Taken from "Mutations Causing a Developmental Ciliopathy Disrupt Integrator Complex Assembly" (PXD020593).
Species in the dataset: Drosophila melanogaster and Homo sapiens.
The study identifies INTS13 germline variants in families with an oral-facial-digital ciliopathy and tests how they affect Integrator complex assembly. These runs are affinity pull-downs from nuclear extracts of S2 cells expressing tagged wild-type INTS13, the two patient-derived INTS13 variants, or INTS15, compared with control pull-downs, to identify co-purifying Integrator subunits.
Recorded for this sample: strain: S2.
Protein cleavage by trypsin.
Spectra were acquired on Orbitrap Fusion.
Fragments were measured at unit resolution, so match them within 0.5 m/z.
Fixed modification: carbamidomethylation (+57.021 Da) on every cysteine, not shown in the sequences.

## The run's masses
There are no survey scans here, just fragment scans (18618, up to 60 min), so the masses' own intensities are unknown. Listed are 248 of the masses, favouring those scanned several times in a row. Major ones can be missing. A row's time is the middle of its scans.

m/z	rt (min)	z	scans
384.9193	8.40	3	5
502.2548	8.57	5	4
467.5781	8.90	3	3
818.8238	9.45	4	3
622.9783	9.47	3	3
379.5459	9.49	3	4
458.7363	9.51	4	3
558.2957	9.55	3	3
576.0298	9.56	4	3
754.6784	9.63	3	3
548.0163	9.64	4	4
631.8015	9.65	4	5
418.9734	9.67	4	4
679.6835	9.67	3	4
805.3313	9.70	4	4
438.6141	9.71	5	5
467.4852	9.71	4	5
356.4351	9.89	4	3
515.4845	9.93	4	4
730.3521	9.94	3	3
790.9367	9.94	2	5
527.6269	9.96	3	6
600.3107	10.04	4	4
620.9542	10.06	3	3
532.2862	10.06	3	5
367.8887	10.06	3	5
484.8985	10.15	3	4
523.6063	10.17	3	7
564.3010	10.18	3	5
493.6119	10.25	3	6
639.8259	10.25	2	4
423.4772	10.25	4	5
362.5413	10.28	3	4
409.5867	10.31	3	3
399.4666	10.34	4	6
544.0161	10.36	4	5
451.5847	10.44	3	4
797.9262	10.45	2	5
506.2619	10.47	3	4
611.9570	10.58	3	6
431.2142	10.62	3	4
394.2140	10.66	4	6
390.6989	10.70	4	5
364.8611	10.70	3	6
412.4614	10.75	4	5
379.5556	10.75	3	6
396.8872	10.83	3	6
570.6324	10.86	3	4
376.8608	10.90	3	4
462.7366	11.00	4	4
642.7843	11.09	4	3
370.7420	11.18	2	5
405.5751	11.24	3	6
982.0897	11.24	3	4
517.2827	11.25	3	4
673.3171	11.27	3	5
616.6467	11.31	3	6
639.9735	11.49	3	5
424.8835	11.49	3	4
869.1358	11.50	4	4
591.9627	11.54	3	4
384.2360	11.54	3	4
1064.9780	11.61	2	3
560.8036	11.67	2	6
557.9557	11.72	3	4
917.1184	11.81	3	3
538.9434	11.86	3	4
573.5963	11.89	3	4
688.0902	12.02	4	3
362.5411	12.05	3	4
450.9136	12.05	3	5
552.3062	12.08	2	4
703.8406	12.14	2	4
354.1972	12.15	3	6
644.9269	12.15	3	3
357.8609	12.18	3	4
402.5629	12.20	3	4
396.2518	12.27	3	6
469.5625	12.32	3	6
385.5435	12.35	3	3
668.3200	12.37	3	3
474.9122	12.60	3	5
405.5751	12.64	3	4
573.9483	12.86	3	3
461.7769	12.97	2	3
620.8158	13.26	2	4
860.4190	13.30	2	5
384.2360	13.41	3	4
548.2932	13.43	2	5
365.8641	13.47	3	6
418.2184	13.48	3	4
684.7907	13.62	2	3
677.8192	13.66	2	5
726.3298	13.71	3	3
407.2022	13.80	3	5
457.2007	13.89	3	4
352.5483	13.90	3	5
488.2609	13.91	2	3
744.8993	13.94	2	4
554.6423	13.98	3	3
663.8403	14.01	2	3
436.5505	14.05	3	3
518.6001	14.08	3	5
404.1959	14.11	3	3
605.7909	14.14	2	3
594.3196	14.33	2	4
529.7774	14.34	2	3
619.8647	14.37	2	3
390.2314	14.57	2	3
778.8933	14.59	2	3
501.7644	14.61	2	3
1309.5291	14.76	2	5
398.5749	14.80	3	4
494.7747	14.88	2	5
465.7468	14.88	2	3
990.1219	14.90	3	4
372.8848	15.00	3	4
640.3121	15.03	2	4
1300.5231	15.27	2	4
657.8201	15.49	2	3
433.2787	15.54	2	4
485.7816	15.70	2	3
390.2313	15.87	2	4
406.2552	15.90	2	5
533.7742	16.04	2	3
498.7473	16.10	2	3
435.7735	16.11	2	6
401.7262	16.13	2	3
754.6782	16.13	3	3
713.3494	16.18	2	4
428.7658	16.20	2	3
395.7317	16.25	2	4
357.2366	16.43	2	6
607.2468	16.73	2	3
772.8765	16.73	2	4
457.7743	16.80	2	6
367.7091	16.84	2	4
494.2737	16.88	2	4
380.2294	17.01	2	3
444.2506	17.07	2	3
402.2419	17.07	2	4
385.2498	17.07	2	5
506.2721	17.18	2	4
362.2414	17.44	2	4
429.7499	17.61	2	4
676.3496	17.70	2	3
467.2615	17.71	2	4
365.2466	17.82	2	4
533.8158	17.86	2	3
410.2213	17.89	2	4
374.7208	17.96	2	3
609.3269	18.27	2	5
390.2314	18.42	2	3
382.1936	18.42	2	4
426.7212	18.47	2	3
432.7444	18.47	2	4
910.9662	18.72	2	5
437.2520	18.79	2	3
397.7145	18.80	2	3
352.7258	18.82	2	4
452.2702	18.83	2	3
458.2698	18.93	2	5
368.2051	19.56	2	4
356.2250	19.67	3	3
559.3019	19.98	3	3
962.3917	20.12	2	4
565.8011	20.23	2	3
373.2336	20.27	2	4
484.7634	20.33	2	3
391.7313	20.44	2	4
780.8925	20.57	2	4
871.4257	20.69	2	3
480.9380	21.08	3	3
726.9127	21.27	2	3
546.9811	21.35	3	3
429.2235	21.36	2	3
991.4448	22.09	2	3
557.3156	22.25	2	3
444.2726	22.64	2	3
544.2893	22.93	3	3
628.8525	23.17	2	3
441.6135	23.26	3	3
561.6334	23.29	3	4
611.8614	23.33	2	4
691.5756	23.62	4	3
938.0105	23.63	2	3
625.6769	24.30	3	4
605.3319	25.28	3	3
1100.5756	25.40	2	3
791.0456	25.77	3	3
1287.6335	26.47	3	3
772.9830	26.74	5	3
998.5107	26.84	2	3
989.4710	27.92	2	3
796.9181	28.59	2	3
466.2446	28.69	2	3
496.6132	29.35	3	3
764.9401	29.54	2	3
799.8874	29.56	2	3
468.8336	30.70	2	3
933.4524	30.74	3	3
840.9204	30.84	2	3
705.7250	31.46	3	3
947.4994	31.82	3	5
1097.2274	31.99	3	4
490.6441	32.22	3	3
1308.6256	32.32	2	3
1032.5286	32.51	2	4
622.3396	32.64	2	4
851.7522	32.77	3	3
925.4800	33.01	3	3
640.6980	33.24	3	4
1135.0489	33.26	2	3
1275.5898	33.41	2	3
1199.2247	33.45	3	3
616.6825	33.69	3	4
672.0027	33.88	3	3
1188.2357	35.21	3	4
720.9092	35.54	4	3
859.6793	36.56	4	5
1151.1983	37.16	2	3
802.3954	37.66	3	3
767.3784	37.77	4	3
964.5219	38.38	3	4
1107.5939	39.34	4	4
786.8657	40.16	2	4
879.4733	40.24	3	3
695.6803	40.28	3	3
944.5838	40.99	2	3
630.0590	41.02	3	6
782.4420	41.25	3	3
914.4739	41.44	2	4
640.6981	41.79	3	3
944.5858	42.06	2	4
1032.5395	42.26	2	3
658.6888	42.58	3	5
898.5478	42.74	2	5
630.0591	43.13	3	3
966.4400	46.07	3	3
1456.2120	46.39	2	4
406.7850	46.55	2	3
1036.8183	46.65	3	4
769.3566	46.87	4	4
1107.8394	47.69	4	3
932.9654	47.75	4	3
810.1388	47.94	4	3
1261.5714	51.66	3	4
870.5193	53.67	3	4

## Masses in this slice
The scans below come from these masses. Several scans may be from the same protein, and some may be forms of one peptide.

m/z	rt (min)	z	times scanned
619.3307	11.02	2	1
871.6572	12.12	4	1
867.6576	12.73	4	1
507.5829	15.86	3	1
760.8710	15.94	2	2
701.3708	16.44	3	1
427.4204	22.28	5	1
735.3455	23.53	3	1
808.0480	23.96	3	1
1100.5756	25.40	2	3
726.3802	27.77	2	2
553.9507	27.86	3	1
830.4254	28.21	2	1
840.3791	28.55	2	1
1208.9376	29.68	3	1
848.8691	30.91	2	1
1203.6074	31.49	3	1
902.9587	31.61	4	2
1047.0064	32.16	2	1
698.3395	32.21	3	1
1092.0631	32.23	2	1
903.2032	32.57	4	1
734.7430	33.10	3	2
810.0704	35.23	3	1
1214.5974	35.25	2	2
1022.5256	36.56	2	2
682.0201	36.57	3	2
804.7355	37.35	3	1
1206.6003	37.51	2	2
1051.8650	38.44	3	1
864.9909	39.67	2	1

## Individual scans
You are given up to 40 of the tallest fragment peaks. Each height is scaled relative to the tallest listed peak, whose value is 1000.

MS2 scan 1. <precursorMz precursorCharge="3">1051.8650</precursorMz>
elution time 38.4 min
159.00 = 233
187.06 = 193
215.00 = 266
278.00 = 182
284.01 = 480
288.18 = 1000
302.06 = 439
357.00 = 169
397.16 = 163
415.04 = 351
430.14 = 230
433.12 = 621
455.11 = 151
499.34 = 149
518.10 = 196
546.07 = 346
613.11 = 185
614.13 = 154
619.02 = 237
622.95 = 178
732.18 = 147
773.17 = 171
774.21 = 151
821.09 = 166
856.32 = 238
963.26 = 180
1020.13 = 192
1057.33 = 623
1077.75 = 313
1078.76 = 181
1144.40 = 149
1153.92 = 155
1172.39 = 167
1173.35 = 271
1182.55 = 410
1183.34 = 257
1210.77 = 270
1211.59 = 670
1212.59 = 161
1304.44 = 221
Best hit: not identified

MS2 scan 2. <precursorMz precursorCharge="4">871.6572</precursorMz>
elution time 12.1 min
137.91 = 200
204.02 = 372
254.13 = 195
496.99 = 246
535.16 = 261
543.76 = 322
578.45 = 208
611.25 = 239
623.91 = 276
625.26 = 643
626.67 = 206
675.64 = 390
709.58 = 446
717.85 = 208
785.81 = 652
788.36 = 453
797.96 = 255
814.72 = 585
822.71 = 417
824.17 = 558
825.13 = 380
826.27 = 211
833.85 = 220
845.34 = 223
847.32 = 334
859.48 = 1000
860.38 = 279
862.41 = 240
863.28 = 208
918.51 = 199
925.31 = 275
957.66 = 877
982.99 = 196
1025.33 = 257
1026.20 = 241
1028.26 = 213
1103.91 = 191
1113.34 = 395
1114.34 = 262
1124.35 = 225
Best hit: HM[Oxidation]ASSHSAPAQQPAASAAPVPSSSVSTTSQNSSSSK - 0.90
Protein: LD23810p (CG9346, Q7K0X5)
Peak identities:
b18++	859.48
b20++	957.66
y16++	785.81
b12++	625.26
y8	824.17
b16++	788.36
b14++	709.58
y11	1113.34
y9	925.31
y11 iso1	1114.34
b10++	496.99

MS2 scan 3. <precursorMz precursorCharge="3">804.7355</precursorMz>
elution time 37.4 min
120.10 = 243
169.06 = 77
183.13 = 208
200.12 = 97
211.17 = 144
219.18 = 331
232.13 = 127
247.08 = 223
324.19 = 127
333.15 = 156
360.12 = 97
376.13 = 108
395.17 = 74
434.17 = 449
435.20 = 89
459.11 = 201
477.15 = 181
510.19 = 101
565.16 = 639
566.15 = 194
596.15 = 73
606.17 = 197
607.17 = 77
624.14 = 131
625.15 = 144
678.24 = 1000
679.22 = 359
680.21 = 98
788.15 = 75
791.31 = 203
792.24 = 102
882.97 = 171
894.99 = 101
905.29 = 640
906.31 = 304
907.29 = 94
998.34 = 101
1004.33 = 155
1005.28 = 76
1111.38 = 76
Best hit: FVETFPILADDCVNILMTTGR - 0.99
Protein: Integrator complex subunit 2 (IntS2, Q9VX31)
Peak identities:
y6	678.24
y8	905.29
y5	565.16
y4	434.17
y6 iso1	679.22
a2	219.18
y8 iso1	906.31
b2	247.08
y7	791.31
b4-H2O	459.11
b5-H2O	606.17
y5 iso1	566.15
b4	477.15
y3	333.15
y9	1004.33
b11++	625.15
b5	624.14
y2	232.13
b3	376.13
y7 iso1	792.24
y16++	894.99
y4 iso1	435.20
b5-H2O iso1	607.17
y9 iso1	1005.28
a5	596.15

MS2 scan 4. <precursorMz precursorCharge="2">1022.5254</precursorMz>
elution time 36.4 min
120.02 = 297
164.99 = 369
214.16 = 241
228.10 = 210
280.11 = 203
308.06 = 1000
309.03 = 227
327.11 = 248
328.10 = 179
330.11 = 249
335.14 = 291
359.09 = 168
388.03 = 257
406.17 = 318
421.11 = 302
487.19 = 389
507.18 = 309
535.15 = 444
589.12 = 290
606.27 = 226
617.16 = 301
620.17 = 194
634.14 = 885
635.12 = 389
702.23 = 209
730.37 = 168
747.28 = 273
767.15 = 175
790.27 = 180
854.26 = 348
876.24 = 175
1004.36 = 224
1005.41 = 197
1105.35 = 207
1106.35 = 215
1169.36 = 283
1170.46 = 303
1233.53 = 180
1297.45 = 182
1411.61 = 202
Best hit: FCLNVIQTTLSM[Oxidation]LTASTK - 0.99
Protein: Integrator complex subunit 2 (IntS2, Q9VX31)
Peak identities:
b2	308.06
b5	634.14
b4	535.15
b5 iso1	635.12
y8	854.26
y4	406.17
y5	507.18
b3	421.11
b5-NH3	617.16
y3	335.14
b6	747.28
a5	606.27
a2	280.11
y6	620.17
y12	1297.45
b6-NH3	730.37

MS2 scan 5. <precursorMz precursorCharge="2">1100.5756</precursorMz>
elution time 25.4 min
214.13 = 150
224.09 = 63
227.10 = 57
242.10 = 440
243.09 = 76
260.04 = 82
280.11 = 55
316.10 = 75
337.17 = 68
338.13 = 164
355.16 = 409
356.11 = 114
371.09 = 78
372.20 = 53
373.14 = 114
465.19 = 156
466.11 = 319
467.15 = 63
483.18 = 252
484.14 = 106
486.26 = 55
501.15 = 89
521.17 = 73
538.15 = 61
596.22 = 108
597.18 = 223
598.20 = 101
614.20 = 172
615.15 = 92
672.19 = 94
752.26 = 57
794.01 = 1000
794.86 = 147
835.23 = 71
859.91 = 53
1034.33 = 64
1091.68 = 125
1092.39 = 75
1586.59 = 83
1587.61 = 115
Best hit: QLLQMPPETQAQYGQQLVK - 0.90
Protein: Integrator complex subunit 2 (IntS2, Q9VX31)
Peak identities:
y14++	794.01
b2	242.10
b3	355.16
b4-NH3	466.11
b4	483.18
b5-NH3 or y5-H2O	597.18
b5	614.20
b3-NH3	338.13
b4-H2O	465.19
a2	214.13
prec-H2O++	1091.68
b3 iso1	356.11
b5-H2O	596.22
b4 iso1	484.14
y6	672.19
y14	1586.59
y7	835.23
b3-H2O	337.17
y9	1034.33
b4-NH3 iso1	467.15
b2-H2O	224.09
y15++	859.91

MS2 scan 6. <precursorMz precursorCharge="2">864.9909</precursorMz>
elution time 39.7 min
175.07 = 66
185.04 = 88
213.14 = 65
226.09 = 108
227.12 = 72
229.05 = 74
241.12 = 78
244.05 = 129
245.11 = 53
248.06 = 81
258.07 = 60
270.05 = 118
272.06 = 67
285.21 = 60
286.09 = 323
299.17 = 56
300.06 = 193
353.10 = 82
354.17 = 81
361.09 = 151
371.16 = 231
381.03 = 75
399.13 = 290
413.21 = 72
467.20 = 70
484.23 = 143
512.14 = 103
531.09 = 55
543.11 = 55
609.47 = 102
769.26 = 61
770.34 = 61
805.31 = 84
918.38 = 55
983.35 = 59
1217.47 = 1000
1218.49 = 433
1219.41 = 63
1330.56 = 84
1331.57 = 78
Best hit: LN[Deamidated]AVLPTTLWIMSLR - 0.98
Protein: Integrator complex subunit 2 (IntS2, Q9VX31)
Peak identities:
y10	1217.47
y10 iso1	1218.49
b4	399.13
a4	371.16
b3	300.06
a5	484.23
y2-H2O	270.05
b5	512.14
y10++	609.47
y11	1330.56
y6	805.31
y11 iso1	1331.57
b4-H2O	381.03
b2	229.05
a3	272.06
y1	175.07
y7	918.38

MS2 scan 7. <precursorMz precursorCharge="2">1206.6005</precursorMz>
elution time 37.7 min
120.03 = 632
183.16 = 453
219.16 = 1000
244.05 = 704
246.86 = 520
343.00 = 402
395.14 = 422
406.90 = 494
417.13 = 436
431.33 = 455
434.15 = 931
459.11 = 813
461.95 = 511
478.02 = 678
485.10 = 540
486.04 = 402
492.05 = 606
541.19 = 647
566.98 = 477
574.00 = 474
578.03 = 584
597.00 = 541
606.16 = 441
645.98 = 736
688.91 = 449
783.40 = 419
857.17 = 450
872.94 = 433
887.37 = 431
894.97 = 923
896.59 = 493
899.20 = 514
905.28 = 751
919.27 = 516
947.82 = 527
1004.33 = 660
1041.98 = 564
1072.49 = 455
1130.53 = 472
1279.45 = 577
Same neutral mass as scan 3, at another charge and at about the same time. Recurring here: scan 3's b2, y4, y8, y9 and y16++.
Best hit: FVETFPILADDCVNILMTTGR - 0.90
Protein: Integrator complex subunit 2 (IntS2, Q9VX31)
Peak identities:
a2	219.16
y4	434.15
y16++	894.97
b4-H2O	459.11
y8	905.28
y9	1004.33
y11	1279.45
b2	246.86
b5-H2O	606.16

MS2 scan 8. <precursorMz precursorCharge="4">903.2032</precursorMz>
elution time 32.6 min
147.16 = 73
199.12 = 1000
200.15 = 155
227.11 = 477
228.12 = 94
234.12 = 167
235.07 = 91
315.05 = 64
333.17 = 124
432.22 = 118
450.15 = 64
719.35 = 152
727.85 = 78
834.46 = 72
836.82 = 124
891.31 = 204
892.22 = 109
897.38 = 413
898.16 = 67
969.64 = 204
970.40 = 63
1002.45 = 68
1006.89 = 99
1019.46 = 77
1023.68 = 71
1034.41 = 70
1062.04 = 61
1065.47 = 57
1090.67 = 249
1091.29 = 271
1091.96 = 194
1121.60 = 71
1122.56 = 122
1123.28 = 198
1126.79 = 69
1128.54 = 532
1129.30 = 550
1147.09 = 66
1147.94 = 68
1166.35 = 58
Best hit: LIISNYPHLSMVDDWLEEHNLAQGN[Deamidated]STVVVSK - 0.98
Protein: Integrator complex subunit 2 (IntS2, Q9VX31)
Peak identities:
a2	199.12
y30+++	1128.54
b2	227.11
y11 or y29+++	1090.67
y9	891.31
y26+++	969.64
y2	234.12
y7	719.35
y3	333.17
y4	432.22
y9 iso1	892.22
y18++	1006.89
y14++	727.85
y10	1019.46
y1	147.16
y8	834.46
y10-NH3	1002.45
b19++	1147.09
y3-H2O	315.05
y28+++	1062.04
y31+++	1166.35

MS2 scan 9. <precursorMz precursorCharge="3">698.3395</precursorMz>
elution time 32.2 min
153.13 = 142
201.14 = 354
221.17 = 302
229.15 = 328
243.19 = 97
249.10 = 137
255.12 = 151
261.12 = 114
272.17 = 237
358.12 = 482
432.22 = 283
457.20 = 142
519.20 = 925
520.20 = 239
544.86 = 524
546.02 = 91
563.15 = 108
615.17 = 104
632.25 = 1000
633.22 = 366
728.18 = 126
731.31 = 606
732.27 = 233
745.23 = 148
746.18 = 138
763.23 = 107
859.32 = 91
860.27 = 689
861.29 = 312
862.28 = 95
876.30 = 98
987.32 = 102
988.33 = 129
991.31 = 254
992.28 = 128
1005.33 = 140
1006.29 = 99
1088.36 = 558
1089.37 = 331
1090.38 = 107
Best hit: TFANESLLEPMEVLSCPR - 0.99
Protein: Integrator complex subunit 2 (IntS2, Q9VX31)
Peak identities:
y5	632.25
y4	519.20
y7	860.27
y6	731.31
y9	1088.36
y9++	544.86
y5 iso1	633.22
y9 iso1	1089.37
y7 iso1	861.29
a2	221.17
y3	432.22
y8	991.31
y4 iso1	520.20
y2	272.17
y6 iso1	732.27
y2-NH3	255.12
b7-H2O	745.23
b9	1005.33
b2	249.10
y8 iso1	992.28
b5	563.15
b7	763.23
y5-NH3	615.17
b9-H2O or y17-H2O++	987.32
b9 iso1	1006.29
b8	876.30
b8-NH3	859.32

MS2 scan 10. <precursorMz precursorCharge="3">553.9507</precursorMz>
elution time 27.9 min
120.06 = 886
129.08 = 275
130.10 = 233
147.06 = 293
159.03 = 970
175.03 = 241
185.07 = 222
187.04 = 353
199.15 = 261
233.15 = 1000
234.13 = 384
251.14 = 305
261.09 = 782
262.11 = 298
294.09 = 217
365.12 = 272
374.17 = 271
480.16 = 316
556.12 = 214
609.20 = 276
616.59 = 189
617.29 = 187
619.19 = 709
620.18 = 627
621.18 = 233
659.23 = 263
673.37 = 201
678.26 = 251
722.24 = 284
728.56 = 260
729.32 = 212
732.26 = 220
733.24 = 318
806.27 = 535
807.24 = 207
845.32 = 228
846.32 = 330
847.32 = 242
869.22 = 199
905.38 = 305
Best hit: DAQLHIIM[Oxidation]IEDAFK - 0.99
Protein: Integrator complex subunit 2 (IntS2, Q9VX31)
Peak identities:
a2	159.03
imm. F	120.06
b2	187.04
y4	480.16
y1	147.06
y6	722.24
y5	609.20
y1-H2O	129.08
y3	365.12
y12-H2O++	728.56
b6	678.26
y2	294.09
y11++	673.37
y7	869.22
y10++	616.59

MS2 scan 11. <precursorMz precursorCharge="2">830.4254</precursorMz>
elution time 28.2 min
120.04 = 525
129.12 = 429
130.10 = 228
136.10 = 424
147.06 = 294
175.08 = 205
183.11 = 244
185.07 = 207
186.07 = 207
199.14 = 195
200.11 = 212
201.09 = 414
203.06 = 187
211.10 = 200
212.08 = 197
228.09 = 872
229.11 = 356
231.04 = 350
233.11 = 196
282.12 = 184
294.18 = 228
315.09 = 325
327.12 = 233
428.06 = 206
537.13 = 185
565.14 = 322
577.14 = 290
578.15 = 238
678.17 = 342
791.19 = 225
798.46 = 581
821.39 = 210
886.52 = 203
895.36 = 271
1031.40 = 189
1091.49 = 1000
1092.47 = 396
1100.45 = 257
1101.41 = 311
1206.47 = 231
Same neutral mass as scan 10, in a different charge state and at about the same time. Shared peaks include that scan's b6, y1 and y2.
Best hit: DAQLHIIM[Oxidation]IEDAFK - 0.99
Protein: Integrator complex subunit 2 (IntS2, Q9VX31)
Peak identities:
imm. F	120.04
y1-H2O	129.12
b6	678.17
b3	315.09
b5	565.14
y1	147.06
y2	294.18
b7	791.19
prec-H2O++	821.39
b4	428.06
a5	537.13

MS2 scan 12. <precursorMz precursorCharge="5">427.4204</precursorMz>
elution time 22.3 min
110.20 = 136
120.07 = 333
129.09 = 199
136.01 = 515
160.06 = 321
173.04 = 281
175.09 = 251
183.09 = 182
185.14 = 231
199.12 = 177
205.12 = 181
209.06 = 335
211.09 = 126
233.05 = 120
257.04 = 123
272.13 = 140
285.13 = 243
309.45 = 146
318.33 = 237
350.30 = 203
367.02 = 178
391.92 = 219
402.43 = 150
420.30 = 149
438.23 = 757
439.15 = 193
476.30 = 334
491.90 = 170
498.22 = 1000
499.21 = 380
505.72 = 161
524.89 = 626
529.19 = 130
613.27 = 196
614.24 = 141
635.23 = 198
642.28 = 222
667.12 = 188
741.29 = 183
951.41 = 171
Best hit: AHHYHNDYLSLFHPLLR - 0.90
Protein: Integrator complex subunit 2 (IntS2, Q9VX31)
Peak identities:
y4	498.22
b7++	438.23
imm. Y	136.01
y4 iso1	499.21
b2	209.06
imm. F	120.07
y1	175.09
y6++	391.92
y5	635.23
y8++	491.90
y10+++	420.30
imm. H	110.20

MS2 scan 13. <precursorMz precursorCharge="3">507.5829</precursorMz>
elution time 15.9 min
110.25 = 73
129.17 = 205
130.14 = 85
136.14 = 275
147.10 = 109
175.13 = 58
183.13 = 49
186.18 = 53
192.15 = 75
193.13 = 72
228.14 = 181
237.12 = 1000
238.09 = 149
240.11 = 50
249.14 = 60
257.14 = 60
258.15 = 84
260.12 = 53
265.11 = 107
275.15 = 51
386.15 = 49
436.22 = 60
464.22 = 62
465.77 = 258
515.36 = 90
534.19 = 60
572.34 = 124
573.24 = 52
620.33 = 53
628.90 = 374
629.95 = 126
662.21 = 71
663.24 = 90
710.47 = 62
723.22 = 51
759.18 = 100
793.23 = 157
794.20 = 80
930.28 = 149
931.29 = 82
Best hit: TYLNVHMQMQQK - 0.99
Protein: Integrator complex subunit 2 (IntS2, Q9VX31)
Peak identities:
a2	237.12
y10++	628.90
imm. Y	136.14
y7++	465.77
y6	793.23
y7	930.28
y9++	572.34
y1	147.10
b2	265.11
y8++	515.36
y7 iso1	931.29
y6 iso1	794.20
y5	662.21
a4	464.22
y11++	710.47
y2-H2O	257.14
y4	534.19
y2	275.15
y3-NH3	386.15

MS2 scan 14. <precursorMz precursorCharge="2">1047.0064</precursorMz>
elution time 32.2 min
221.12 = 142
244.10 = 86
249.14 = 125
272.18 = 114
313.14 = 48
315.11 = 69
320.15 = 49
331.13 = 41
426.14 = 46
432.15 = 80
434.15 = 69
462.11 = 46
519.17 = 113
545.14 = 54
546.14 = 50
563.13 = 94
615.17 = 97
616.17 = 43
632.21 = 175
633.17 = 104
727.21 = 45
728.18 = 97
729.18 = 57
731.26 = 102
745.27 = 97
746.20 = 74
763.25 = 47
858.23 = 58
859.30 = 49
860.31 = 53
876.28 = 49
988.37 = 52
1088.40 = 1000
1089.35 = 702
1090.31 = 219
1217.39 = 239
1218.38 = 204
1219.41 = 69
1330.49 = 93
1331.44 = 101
The same neutral mass as scan 9, at another charge and at about the same time. Shared peaks include scan 9's b7, b8, y2, y3, y4, y6, y7 and y9.
Best hit: TFANESLLEPMEVLSCPR - 0.99
Protein: Integrator complex subunit 2 (IntS2, Q9VX31)
Peak identities:
y9	1088.40
y9 iso1	1089.35
y10	1217.39
y10 iso1	1218.38
y5 or b6-H2O	632.21
a2	221.12
b2	249.14
y2	272.18
y4	519.17
y6	731.26
y5-NH3	615.17
b7-H2O	745.27
b5	563.13
y11	1330.49
y3	432.15
b4	434.15
b8-H2O	858.23
b5-H2O	545.14
y7	860.31
b9-NH3	988.37
b8	876.28
b3	320.15
b7	763.25
y5-NH3 iso1	616.17

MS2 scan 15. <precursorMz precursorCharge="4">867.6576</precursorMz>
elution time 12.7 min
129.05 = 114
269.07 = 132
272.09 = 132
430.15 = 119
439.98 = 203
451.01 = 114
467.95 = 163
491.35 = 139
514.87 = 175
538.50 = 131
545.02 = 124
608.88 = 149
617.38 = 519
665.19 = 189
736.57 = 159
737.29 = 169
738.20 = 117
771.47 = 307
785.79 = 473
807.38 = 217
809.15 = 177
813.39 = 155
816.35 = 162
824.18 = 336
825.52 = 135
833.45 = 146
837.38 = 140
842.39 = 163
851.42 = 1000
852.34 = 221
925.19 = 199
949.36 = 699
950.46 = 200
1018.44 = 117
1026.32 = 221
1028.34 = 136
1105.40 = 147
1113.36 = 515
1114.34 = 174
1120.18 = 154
Relative to scan 2, the neutral mass is about 16.00 Da lighter. Recurring here: scan 2's y8, y9 and y11. Shifted by that mass, divided by the ion's charge: scan 2's b12++ to 617.38, b18++ to 851.42, b20++ to 949.36.
Best hit: HMASSHSAPAQQPAASAAPVPSSSVSTTSQNSSSSK - 0.90
Protein: LD23810p (CG9346, Q7K0X5)
Peak identities:
b18++	851.42
b20++	949.36
b12++	617.38
y11	1113.36
b25+++ or y16++	785.79
y8	824.18
y10	1026.32
y9	925.19
b8	809.15
y11 iso1	1114.34
y7 or y15++	737.29
b11	1105.40
b2	269.07

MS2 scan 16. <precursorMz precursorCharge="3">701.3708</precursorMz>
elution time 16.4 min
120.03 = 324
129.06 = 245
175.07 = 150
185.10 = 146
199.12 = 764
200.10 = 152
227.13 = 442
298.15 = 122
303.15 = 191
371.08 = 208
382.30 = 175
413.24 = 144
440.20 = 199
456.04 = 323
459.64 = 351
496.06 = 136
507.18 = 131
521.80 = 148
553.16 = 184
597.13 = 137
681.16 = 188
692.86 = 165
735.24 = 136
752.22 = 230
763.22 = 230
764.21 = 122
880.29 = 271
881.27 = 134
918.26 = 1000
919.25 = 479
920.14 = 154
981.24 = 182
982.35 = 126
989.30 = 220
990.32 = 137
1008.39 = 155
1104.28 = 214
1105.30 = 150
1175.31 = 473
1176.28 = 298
Best hit: HQQIQQFALQQAQLHQR - 0.99
Protein: Polycomb group protein Asx (Asx, Q9V727)
Peak identities:
imm. F	120.03
b7++	456.04
y7	880.29
y6	752.22
b6	763.22
y3	440.20
y2	303.15
y5	681.16
y4	553.16
b8	981.24
b6++	382.30
y8	1008.39
y1	175.07
y10++	597.13
y6-NH3 or a6	735.24
y7 iso1	881.27
b4	507.18
b8 iso1	982.35
b6 iso1	764.21

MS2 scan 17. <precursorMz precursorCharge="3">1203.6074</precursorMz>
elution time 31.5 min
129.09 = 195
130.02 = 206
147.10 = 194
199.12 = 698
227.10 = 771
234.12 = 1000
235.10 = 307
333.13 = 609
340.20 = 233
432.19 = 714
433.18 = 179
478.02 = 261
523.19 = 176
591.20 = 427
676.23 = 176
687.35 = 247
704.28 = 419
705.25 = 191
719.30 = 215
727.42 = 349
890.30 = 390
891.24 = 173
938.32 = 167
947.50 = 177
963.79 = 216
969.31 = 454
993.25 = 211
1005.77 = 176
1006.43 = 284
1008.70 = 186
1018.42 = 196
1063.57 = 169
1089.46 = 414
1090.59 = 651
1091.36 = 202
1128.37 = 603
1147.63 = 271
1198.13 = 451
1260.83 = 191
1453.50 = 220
Against scan 8, this peptide measures about 0.98 Da lighter. Shared peaks include scan 8's y2, y3, y4, y7, y14++, y18++, y26+++ and y30+++.
Best hit: LIISNYPHLSMVDDWLEEHNLAQGNSTVVVSK - 0.90
Protein: Integrator complex subunit 2 (IntS2, Q9VX31)
Peak identities:
y2	234.12
b2	227.10
y4	432.19
a2	199.12
y29+++	1090.59
y3	333.13
y30+++	1128.37
y26+++	969.31
b6	704.28
y11	1089.46
y9	890.30
y14++	727.42
y18++	1006.43
b6-NH3	687.35
b3	340.20
y26++ or y14	1453.50
y7	719.30
b26+++	993.25
y1-NH3	130.02
y10	1018.42
y1-H2O	129.09
y1	147.10
b21++	1260.83
b6 iso1	705.25
y4 iso1	433.18
b5-H2O	523.19
y9 iso1	891.24
y19++	1063.57
b8	938.32

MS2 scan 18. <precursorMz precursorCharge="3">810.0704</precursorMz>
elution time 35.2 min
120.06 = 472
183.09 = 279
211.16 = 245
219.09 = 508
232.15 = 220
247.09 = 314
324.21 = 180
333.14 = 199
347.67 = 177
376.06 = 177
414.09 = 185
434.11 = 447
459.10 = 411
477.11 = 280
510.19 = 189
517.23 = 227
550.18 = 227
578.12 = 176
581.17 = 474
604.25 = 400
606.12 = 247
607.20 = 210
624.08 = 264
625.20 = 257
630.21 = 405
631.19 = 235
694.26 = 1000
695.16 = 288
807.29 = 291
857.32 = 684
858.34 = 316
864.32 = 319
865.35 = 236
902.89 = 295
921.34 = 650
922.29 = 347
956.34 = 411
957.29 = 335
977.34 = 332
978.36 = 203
Compared with scan 7, this peptide measures about 16.00 Da heavier. The peaks in common include that scan's b2 and y4. Shifted by that mass, divided by the ion's charge: scan 7's y8 to 921.34, y16++ to 902.89.
Best hit: FVETFPILADDCVNILM[Oxidation]TTGR - 0.99
Protein: Integrator complex subunit 2 (IntS2, Q9VX31)
Peak identities:
y6	694.26
y8	921.34
a2	219.09
y5	581.17
imm. F	120.06
y4	434.11
b4-H2O	459.10
y8 iso1	922.29
b2	247.09
y16++	902.89
y7	807.29
y6 iso1	695.16
b4	477.11
b5	624.08
b5-H2O	606.12
y2	232.15
y3	333.14
b3	376.06
y6++	347.67

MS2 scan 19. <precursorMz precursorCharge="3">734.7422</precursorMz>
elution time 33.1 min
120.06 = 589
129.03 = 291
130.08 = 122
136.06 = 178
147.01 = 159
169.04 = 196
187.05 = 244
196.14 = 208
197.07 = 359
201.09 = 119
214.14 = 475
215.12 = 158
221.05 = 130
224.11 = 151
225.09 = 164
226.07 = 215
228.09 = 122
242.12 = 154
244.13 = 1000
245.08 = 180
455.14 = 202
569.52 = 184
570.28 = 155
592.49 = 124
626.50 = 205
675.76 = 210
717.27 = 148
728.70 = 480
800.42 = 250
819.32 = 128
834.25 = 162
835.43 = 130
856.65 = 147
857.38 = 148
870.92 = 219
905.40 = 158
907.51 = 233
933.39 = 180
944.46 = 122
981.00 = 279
Best hit: QIFTIDLTSHLVLNYSIPK - 0.99
Protein: Integrator complex subunit 2 (IntS2, Q9VX31)
Peak identities:
y2	244.13
imm. F	120.06
prec-H2O+++	728.70
a2	214.14
y1-H2O	129.03
y17++	981.00
y14++	800.42
y16++	907.51
b15-H2O++	870.92
y2-H2O	226.07
b12-H2O++	675.76
y8	933.39
imm. Y	136.06
b2-NH3	225.09
y7	834.25
y1	147.01
b2	242.12
b2-H2O	224.11
y15++	857.38
y10++	592.49

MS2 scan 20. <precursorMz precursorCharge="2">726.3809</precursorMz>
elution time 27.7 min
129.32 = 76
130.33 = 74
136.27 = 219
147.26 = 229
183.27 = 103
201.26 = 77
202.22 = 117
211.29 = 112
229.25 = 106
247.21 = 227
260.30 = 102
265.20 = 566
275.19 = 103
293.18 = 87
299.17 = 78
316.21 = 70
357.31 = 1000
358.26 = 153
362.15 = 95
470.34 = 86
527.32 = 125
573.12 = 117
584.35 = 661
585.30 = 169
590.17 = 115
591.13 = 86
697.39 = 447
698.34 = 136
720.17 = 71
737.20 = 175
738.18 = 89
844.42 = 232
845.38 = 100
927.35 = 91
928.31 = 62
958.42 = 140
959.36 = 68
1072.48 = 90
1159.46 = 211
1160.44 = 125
Best hit: EYSNNFLGGLPLK - 0.99
Protein: Integrator complex subunit 2 (IntS2, Q9VX31)
Peak identities:
y3	357.31
y6	584.35
a2	265.20
y7	697.39
y8	844.42
y1	147.26
imm. Y	136.27
y11	1159.46
b6-H2O	737.20
y6 iso1	585.30
y3 iso1	358.26
y9	958.42
y7 iso1	698.34
y5	527.32
y11 iso1	1160.44
b5-H2O	590.17
b2-H2O	275.19
y2	260.30
y8 iso1	845.38
b3-H2O	362.15
y10	1072.48
b6-H2O iso1	738.18
b2	293.18
y4	470.34
y9 iso1	959.36

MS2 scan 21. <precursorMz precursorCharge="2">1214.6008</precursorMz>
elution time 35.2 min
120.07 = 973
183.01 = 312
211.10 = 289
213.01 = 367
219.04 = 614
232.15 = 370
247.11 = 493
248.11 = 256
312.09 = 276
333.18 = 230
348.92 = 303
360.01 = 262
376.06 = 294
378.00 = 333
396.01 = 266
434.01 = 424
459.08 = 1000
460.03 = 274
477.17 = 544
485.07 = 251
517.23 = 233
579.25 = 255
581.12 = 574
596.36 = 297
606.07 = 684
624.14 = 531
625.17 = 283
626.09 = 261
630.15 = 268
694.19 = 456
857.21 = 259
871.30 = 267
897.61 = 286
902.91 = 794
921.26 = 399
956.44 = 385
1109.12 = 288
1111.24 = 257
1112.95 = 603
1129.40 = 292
Same neutral mass as scan 18, at another charge and at about the same time. Recurring here: that scan's b5, y2, y3, y4, y5, y6, y8 and y16++.
Best hit: FVETFPILADDCVNILM[Oxidation]TTGR - 0.99
Protein: Integrator complex subunit 2 (IntS2, Q9VX31)
Peak identities:
b4-H2O	459.08
y16++	902.91
b5-H2O	606.07
a2	219.04
y5	581.12
b4	477.17
b5	624.14
b2	247.11
y6	694.19
y4	434.01
y8	921.26
y2	232.15
a5	596.36
b3	376.06
b5 iso1	625.17
b4-H2O iso1	460.03
y3	333.18

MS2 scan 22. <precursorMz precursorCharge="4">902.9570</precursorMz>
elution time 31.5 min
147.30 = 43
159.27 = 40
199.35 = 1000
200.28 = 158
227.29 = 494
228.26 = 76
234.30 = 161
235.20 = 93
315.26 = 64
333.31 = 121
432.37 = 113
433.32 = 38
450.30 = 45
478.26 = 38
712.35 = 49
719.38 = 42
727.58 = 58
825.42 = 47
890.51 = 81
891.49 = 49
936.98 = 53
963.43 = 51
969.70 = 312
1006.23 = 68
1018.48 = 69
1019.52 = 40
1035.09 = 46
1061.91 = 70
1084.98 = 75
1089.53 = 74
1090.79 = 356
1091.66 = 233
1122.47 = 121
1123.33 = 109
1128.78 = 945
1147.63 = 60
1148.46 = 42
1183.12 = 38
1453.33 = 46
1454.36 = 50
Same neutral mass as scan 17, at another charge and at about the same time. The peaks in common include that scan's y4, y7, y9, y10, y11, y14++, y18++ and y29+++.
Best hit: LIISNYPHLSMVDDWLEEHNLAQGNSTVVVSK - 0.90
Protein: Integrator complex subunit 2 (IntS2, Q9VX31)
Peak identities:
a2	199.35
b2	227.29
y29+++	1090.79
y2	234.30
y30-H2O+++	1122.47
y3	333.31
y4	432.37
y9	890.51
y11	1089.53
y28+++	1061.91
y10	1018.48
y18++	1006.23
y3-H2O	315.26
y14++	727.58
y25+++	936.98
y9 iso1	891.49
y26++	1453.33
y1	147.30
y7	719.38
y10 iso1	1019.52
imm. W	159.27
y4 iso1	433.32

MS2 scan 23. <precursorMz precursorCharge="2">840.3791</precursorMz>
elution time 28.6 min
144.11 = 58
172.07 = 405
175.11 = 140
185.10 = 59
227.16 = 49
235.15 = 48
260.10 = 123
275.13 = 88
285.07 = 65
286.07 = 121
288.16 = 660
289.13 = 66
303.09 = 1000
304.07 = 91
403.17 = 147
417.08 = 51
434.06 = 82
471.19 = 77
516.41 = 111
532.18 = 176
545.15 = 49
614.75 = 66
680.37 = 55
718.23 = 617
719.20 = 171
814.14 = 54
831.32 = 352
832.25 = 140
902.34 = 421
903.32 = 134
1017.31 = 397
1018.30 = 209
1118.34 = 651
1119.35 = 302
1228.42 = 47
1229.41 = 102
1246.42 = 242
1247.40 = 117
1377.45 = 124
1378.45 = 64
Best hit: NGMMQTDAIWEDLR - 0.99
Protein: Integrator complex subunit 2 (IntS2, Q9VX31)
Peak identities:
b3	303.09
y2	288.16
y9	1118.34
y5	718.23
y7	902.34
b2	172.07
y8	1017.31
y9 iso1	1119.35
y10	1246.42
y8 iso1	1018.30
y4	532.18
y5 iso1	719.20
y3	403.17
y1	175.11
y7 iso1	903.32
y11	1377.45
b3-NH3	286.07
y10 iso1	1247.40
y10-NH3	1229.41
a3	275.13
b4	434.06
y10-H2O++	614.75
b3-H2O	285.07
y11 iso1	1378.45
a2	144.11
y11-H2O++	680.37
y6-NH3	814.14
b4-NH3	417.08
b5-NH3	545.15
y10-H2O	1228.42

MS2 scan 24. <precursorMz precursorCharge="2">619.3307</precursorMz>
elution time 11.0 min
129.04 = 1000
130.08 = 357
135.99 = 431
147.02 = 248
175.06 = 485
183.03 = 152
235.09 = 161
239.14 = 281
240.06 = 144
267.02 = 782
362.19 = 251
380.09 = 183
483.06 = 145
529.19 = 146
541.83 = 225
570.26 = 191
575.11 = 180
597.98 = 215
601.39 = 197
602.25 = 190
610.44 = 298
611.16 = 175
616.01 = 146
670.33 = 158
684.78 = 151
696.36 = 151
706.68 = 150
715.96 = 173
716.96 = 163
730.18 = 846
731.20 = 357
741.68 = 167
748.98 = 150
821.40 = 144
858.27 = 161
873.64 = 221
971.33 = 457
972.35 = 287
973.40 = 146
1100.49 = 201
Best hit: HELKPETLDR - 0.99
Protein: Integrator complex subunit 2 (IntS2, Q9VX31)
Peak identities:
y6	730.18
b2	267.02
y1	175.06
y8	971.33
y6 iso1	731.20
prec-H2O++	610.44
y8 iso1	972.35
a2	239.14
b3-H2O	362.19
y9-H2O++	541.83
y9	1100.49
b3	380.09
y7	858.27

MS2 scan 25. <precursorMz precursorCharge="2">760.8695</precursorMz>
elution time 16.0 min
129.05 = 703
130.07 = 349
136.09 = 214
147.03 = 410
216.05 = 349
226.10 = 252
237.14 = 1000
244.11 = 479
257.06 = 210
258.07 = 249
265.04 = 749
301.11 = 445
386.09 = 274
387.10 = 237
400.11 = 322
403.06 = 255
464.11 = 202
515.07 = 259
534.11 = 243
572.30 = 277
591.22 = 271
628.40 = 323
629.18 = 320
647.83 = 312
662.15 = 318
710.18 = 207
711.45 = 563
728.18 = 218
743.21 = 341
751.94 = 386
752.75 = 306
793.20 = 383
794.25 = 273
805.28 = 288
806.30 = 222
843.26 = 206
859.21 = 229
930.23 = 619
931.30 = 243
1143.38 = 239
The same neutral mass as scan 13, at another charge and at about the same time. Shared peaks include scan 13's b2, y1, y4, y5, y6, y7, y8++ and y9++.
Best hit: TYLNVHMQMQQK - 0.99
Protein: Integrator complex subunit 2 (IntS2, Q9VX31)
Peak identities:
a2	237.14
b2	265.04
y1-H2O	129.05
y7	930.23
y1	147.03
prec-H2O++	751.94
y6	793.20
y5	662.15
y9++	572.30
y3-NH3	386.09
b5	591.22
y8++	515.07
y3	403.06
y2-NH3	258.07
y4	534.11
y7 iso1	931.30
y9	1143.38
b7	859.21
b6	728.18
imm. Y	136.09
y2-H2O	257.06
b6-H2O or y11++	710.18
a4	464.11

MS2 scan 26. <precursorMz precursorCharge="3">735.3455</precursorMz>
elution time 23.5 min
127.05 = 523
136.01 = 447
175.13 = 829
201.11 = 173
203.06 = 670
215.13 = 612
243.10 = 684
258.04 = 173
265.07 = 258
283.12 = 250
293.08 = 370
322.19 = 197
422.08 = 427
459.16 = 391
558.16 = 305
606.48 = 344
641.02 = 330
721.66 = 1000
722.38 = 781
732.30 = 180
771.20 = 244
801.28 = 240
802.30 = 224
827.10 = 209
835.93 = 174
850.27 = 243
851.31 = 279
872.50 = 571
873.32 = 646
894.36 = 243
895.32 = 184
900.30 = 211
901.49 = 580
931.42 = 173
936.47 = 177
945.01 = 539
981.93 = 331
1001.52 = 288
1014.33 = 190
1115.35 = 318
Best hit: AMLSGPGQFAENEANEVHFR - 0.99
Protein: Elongin-C (EloC, Q7JWD6)
Peak identities:
y1	175.13
b2	203.06
b17++ or y15++	873.32
y16++	901.49
y7	872.50
y17++	945.01
y3	459.16
y9	1115.35
y4	558.16
y8 or y18++	1001.52
y6	801.28
y2	322.19
y12++	732.30

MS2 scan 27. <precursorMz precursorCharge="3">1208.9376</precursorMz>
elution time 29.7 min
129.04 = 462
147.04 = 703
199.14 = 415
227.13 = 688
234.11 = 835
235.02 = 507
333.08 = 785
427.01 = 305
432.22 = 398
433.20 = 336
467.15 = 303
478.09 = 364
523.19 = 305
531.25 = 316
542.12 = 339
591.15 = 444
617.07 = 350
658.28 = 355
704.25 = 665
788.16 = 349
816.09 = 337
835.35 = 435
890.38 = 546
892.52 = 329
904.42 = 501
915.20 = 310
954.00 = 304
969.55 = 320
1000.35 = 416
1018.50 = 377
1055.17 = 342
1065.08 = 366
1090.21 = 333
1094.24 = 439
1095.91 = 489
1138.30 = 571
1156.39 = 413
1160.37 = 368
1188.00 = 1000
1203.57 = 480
Compared with scan 17, this peptide measures about 15.99 Da heavier. Shared peaks include that scan's b2, b6, y1, y2, y3, y4, y9 and y10. Shifted by that mass, divided by the ion's charge: scan 17's y29+++ to 1095.91.
Best hit: LIISNYPHLSM[Oxidation]VDDWLEEHNLAQGNSTVVVSK - 0.90
Protein: Integrator complex subunit 2 (IntS2, Q9VX31)
Peak identities:
y2	234.11
y3	333.08
y1	147.04
b2	227.13
b6	704.25
y9	890.38
y29+++	1095.91
y1-H2O	129.04
a2	199.14
y4	432.22
y10	1018.50
b31+++	1160.37
b25+++	969.55
y5	531.25

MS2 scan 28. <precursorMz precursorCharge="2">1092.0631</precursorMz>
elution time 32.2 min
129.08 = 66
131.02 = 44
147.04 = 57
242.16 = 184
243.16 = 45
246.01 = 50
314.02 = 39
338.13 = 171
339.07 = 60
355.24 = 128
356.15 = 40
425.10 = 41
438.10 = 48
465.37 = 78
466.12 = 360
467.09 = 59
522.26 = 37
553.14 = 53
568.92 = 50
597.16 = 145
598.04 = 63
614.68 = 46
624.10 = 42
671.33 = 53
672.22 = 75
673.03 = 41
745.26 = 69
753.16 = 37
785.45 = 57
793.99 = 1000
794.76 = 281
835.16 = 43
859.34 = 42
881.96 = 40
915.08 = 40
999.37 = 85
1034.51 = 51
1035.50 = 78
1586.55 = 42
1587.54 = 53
Compared with scan 5, this peptide measures about 17.02 Da lighter. Shared peaks include that scan's y6, y7, y9, y14 and y14++. Shifted by that mass: scan 5's b3 to 338.13, b4 to 466.12, b5 to 597.16.
Best hit: [Gln->pyro-Glu]-QLLQMPPETQAQYGQQLVK - 0.99
Protein: Integrator complex subunit 2 (IntS2, Q9VX31)
Peak identities:
y14++	793.99
b4	466.12
b3	338.13
b5	597.16
y6	672.22
y13++	745.26
y1-H2O	129.08
b5 iso1	598.04
b4 iso1	467.09
y1	147.04
y9	1034.51
y2	246.01
a4	438.10
y7	835.16
y15++	859.34
y14	1586.55
y6 iso1	673.03

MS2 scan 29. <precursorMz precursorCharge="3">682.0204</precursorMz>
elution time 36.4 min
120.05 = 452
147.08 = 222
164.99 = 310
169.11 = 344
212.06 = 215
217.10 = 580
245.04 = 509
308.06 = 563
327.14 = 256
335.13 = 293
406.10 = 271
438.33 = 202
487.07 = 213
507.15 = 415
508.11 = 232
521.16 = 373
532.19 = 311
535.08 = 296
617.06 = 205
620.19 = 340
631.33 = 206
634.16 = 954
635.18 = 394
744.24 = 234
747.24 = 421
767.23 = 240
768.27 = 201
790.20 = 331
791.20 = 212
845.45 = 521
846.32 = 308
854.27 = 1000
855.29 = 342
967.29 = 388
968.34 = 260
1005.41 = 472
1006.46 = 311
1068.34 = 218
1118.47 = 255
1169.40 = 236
Same neutral mass as scan 4, at another charge and at about the same time. The peaks in common include scan 4's b4, b5, b6, y3, y4, y5, y6 and y8.
Best hit: FCLNVIQTTLSM[Oxidation]LTASTK - 0.99
Protein: Integrator complex subunit 2 (IntS2, Q9VX31)
Peak identities:
y8	854.27
b5	634.16
b2	308.06
imm. F	120.05
b6	747.24
y5	507.15
b5 iso1	635.18
y9	967.29
y6	620.19
b4	535.08
y3	335.13
y4	406.10
y9 iso1	968.34
y7	767.23
y11	1169.40
y1	147.08
y10	1068.34
b5-NH3	617.06
b7++	438.33

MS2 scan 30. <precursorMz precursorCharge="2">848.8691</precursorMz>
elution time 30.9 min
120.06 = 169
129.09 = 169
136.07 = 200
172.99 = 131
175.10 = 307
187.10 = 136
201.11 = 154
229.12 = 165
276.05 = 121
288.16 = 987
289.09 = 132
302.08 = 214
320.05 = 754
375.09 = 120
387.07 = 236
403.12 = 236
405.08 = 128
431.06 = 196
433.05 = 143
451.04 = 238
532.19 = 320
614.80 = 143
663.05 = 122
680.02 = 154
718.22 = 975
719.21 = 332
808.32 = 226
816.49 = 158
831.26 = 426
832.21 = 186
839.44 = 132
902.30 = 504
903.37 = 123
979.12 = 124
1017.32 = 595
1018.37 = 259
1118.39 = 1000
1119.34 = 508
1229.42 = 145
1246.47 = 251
Compared with scan 23, this peptide measures about 16.98 Da heavier. Recurring here: that scan's y2, y3, y4, y5, y7, y8, y9 and y10. Moved by the same mass: that scan's b3 to 320.05, b4 to 451.04.
Best hit: N[Deamidated]GM[Oxidation]MQTDAIWEDLR - 0.98
Protein: Integrator complex subunit 2 (IntS2, Q9VX31)
Peak identities:
y9	1118.39
y2	288.16
y5	718.22
b3	320.05
y8	1017.32
y9 iso1	1119.34
y7	902.30
y6	831.26
y5 iso1	719.21
y4	532.19
y1	175.10
y8 iso1	1018.37
y10	1246.47
b4	451.04
y3	403.12
b3-H2O	302.08
y6 iso1	832.21
b6	680.02
y10-NH3	1229.42
y10-H2O++	614.80
b4-H2O	433.05
b2	172.99
b9	979.12
y7 iso1	903.37
b6-NH3	663.05

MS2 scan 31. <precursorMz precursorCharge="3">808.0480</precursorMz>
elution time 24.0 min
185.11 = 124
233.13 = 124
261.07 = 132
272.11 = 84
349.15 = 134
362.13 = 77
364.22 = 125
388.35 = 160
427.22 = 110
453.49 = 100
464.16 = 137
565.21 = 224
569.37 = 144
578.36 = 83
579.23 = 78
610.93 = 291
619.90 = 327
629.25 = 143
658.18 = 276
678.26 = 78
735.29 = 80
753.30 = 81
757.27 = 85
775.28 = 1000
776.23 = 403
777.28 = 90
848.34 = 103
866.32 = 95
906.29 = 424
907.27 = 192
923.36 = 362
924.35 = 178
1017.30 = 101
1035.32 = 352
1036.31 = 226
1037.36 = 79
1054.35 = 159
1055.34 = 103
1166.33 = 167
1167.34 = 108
Best hit: ILHSQSSLGMTTMEMPLTDSDK - 0.99
Protein: Integrator complex subunit 2 (IntS2, Q9VX31)
Peak identities:
y7	775.28
y8	906.29
y7 iso1	776.23
b9	923.36
y9	1035.32
b12-H2O++	619.90
y9 iso1	1036.31
y5	565.21
y8 iso1	907.27
b9 iso1	924.35
y10	1166.33
y7++	388.35
b10	1054.35
b11-H2O++	569.37
b12++	629.25
y4	464.16
y3	349.15
b3	364.22
y10 iso1	1167.34
b10 iso1	1055.34
b8-H2O	848.34
y9-H2O	1017.30
b8	866.32
y7-H2O	757.27
b11++	578.36
b7	753.30
b7-H2O	735.29
y6	678.26

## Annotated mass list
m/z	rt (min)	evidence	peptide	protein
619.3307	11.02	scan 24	HELKPETLDR	IntS2
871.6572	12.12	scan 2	HM[Oxidation]ASSHSAPAQQPAASAAPVPSSSVSTTSQNSSSSK	LD23810p (Q7K0X5)
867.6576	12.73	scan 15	HMASSHSAPAQQPAASAAPVPSSSVSTTSQNSSSSK	LD23810p (Q7K0X5)
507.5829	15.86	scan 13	TYLNVHMQMQQK	IntS2
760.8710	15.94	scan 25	TYLNVHMQMQQK	IntS2
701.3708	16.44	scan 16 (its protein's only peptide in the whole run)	HQQIQQFALQQAQLHQR	Asx (rests on one peptide)
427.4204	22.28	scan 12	AHHYHNDYLSLFHPLLR	IntS2
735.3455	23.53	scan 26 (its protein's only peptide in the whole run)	AMLSGPGQFAENEANEVHFR	EloC (rests on one peptide)
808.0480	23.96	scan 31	ILHSQSSLGMTTMEMPLTDSDK	IntS2
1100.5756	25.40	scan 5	QLLQMPPETQAQYGQQLVK	IntS2
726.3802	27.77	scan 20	EYSNNFLGGLPLK	IntS2
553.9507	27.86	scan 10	DAQLHIIM[Oxidation]IEDAFK	IntS2
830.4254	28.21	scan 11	DAQLHIIM[Oxidation]IEDAFK	IntS2
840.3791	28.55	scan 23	NGMMQTDAIWEDLR	IntS2
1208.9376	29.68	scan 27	LIISNYPHLSM[Oxidation]VDDWLEEHNLAQGNSTVVVSK	IntS2
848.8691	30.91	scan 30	N[Deamidated]GM[Oxidation]MQTDAIWEDLR	IntS2
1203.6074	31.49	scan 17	LIISNYPHLSMVDDWLEEHNLAQGNSTVVVSK	IntS2
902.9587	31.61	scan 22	LIISNYPHLSMVDDWLEEHNLAQGNSTVVVSK	IntS2
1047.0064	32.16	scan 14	TFANESLLEPMEVLSCPR	IntS2
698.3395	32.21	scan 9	TFANESLLEPMEVLSCPR	IntS2
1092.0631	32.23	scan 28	[Gln->pyro-Glu]-QLLQMPPETQAQYGQQLVK	IntS2
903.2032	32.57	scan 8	LIISNYPHLSMVDDWLEEHNLAQGN[Deamidated]STVVVSK	IntS2
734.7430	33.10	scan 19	QIFTIDLTSHLVLNYSIPK	IntS2
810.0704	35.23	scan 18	FVETFPILADDCVNILM[Oxidation]TTGR	IntS2
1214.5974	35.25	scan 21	FVETFPILADDCVNILM[Oxidation]TTGR	IntS2
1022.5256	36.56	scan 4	FCLNVIQTTLSM[Oxidation]LTASTK	IntS2
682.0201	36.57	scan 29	FCLNVIQTTLSM[Oxidation]LTASTK	IntS2
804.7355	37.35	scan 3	FVETFPILADDCVNILMTTGR	IntS2
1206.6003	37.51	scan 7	FVETFPILADDCVNILMTTGR	IntS2
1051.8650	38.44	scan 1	unknown	-
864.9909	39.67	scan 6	LN[Deamidated]AVLPTTLWIMSLR	IntS2

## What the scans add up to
- Scans 3, 4, 5, 6, 7, 8, 9, 10, 11, 12, 13, 14, 17, 18, 19, 20, 21, 22, 23, 24, 25, 27, 28, 29, 30 and 31: 14 peptides of Integrator complex subunit 2 (IntS2, Q9VX31). These scans cover residues 640-652, 658-716, 734-752, 777-791, 804-821, 846-857, 863-876, 975-993, 1000-1017, 1031-1073 and 1079-1092 of its 1105 residues.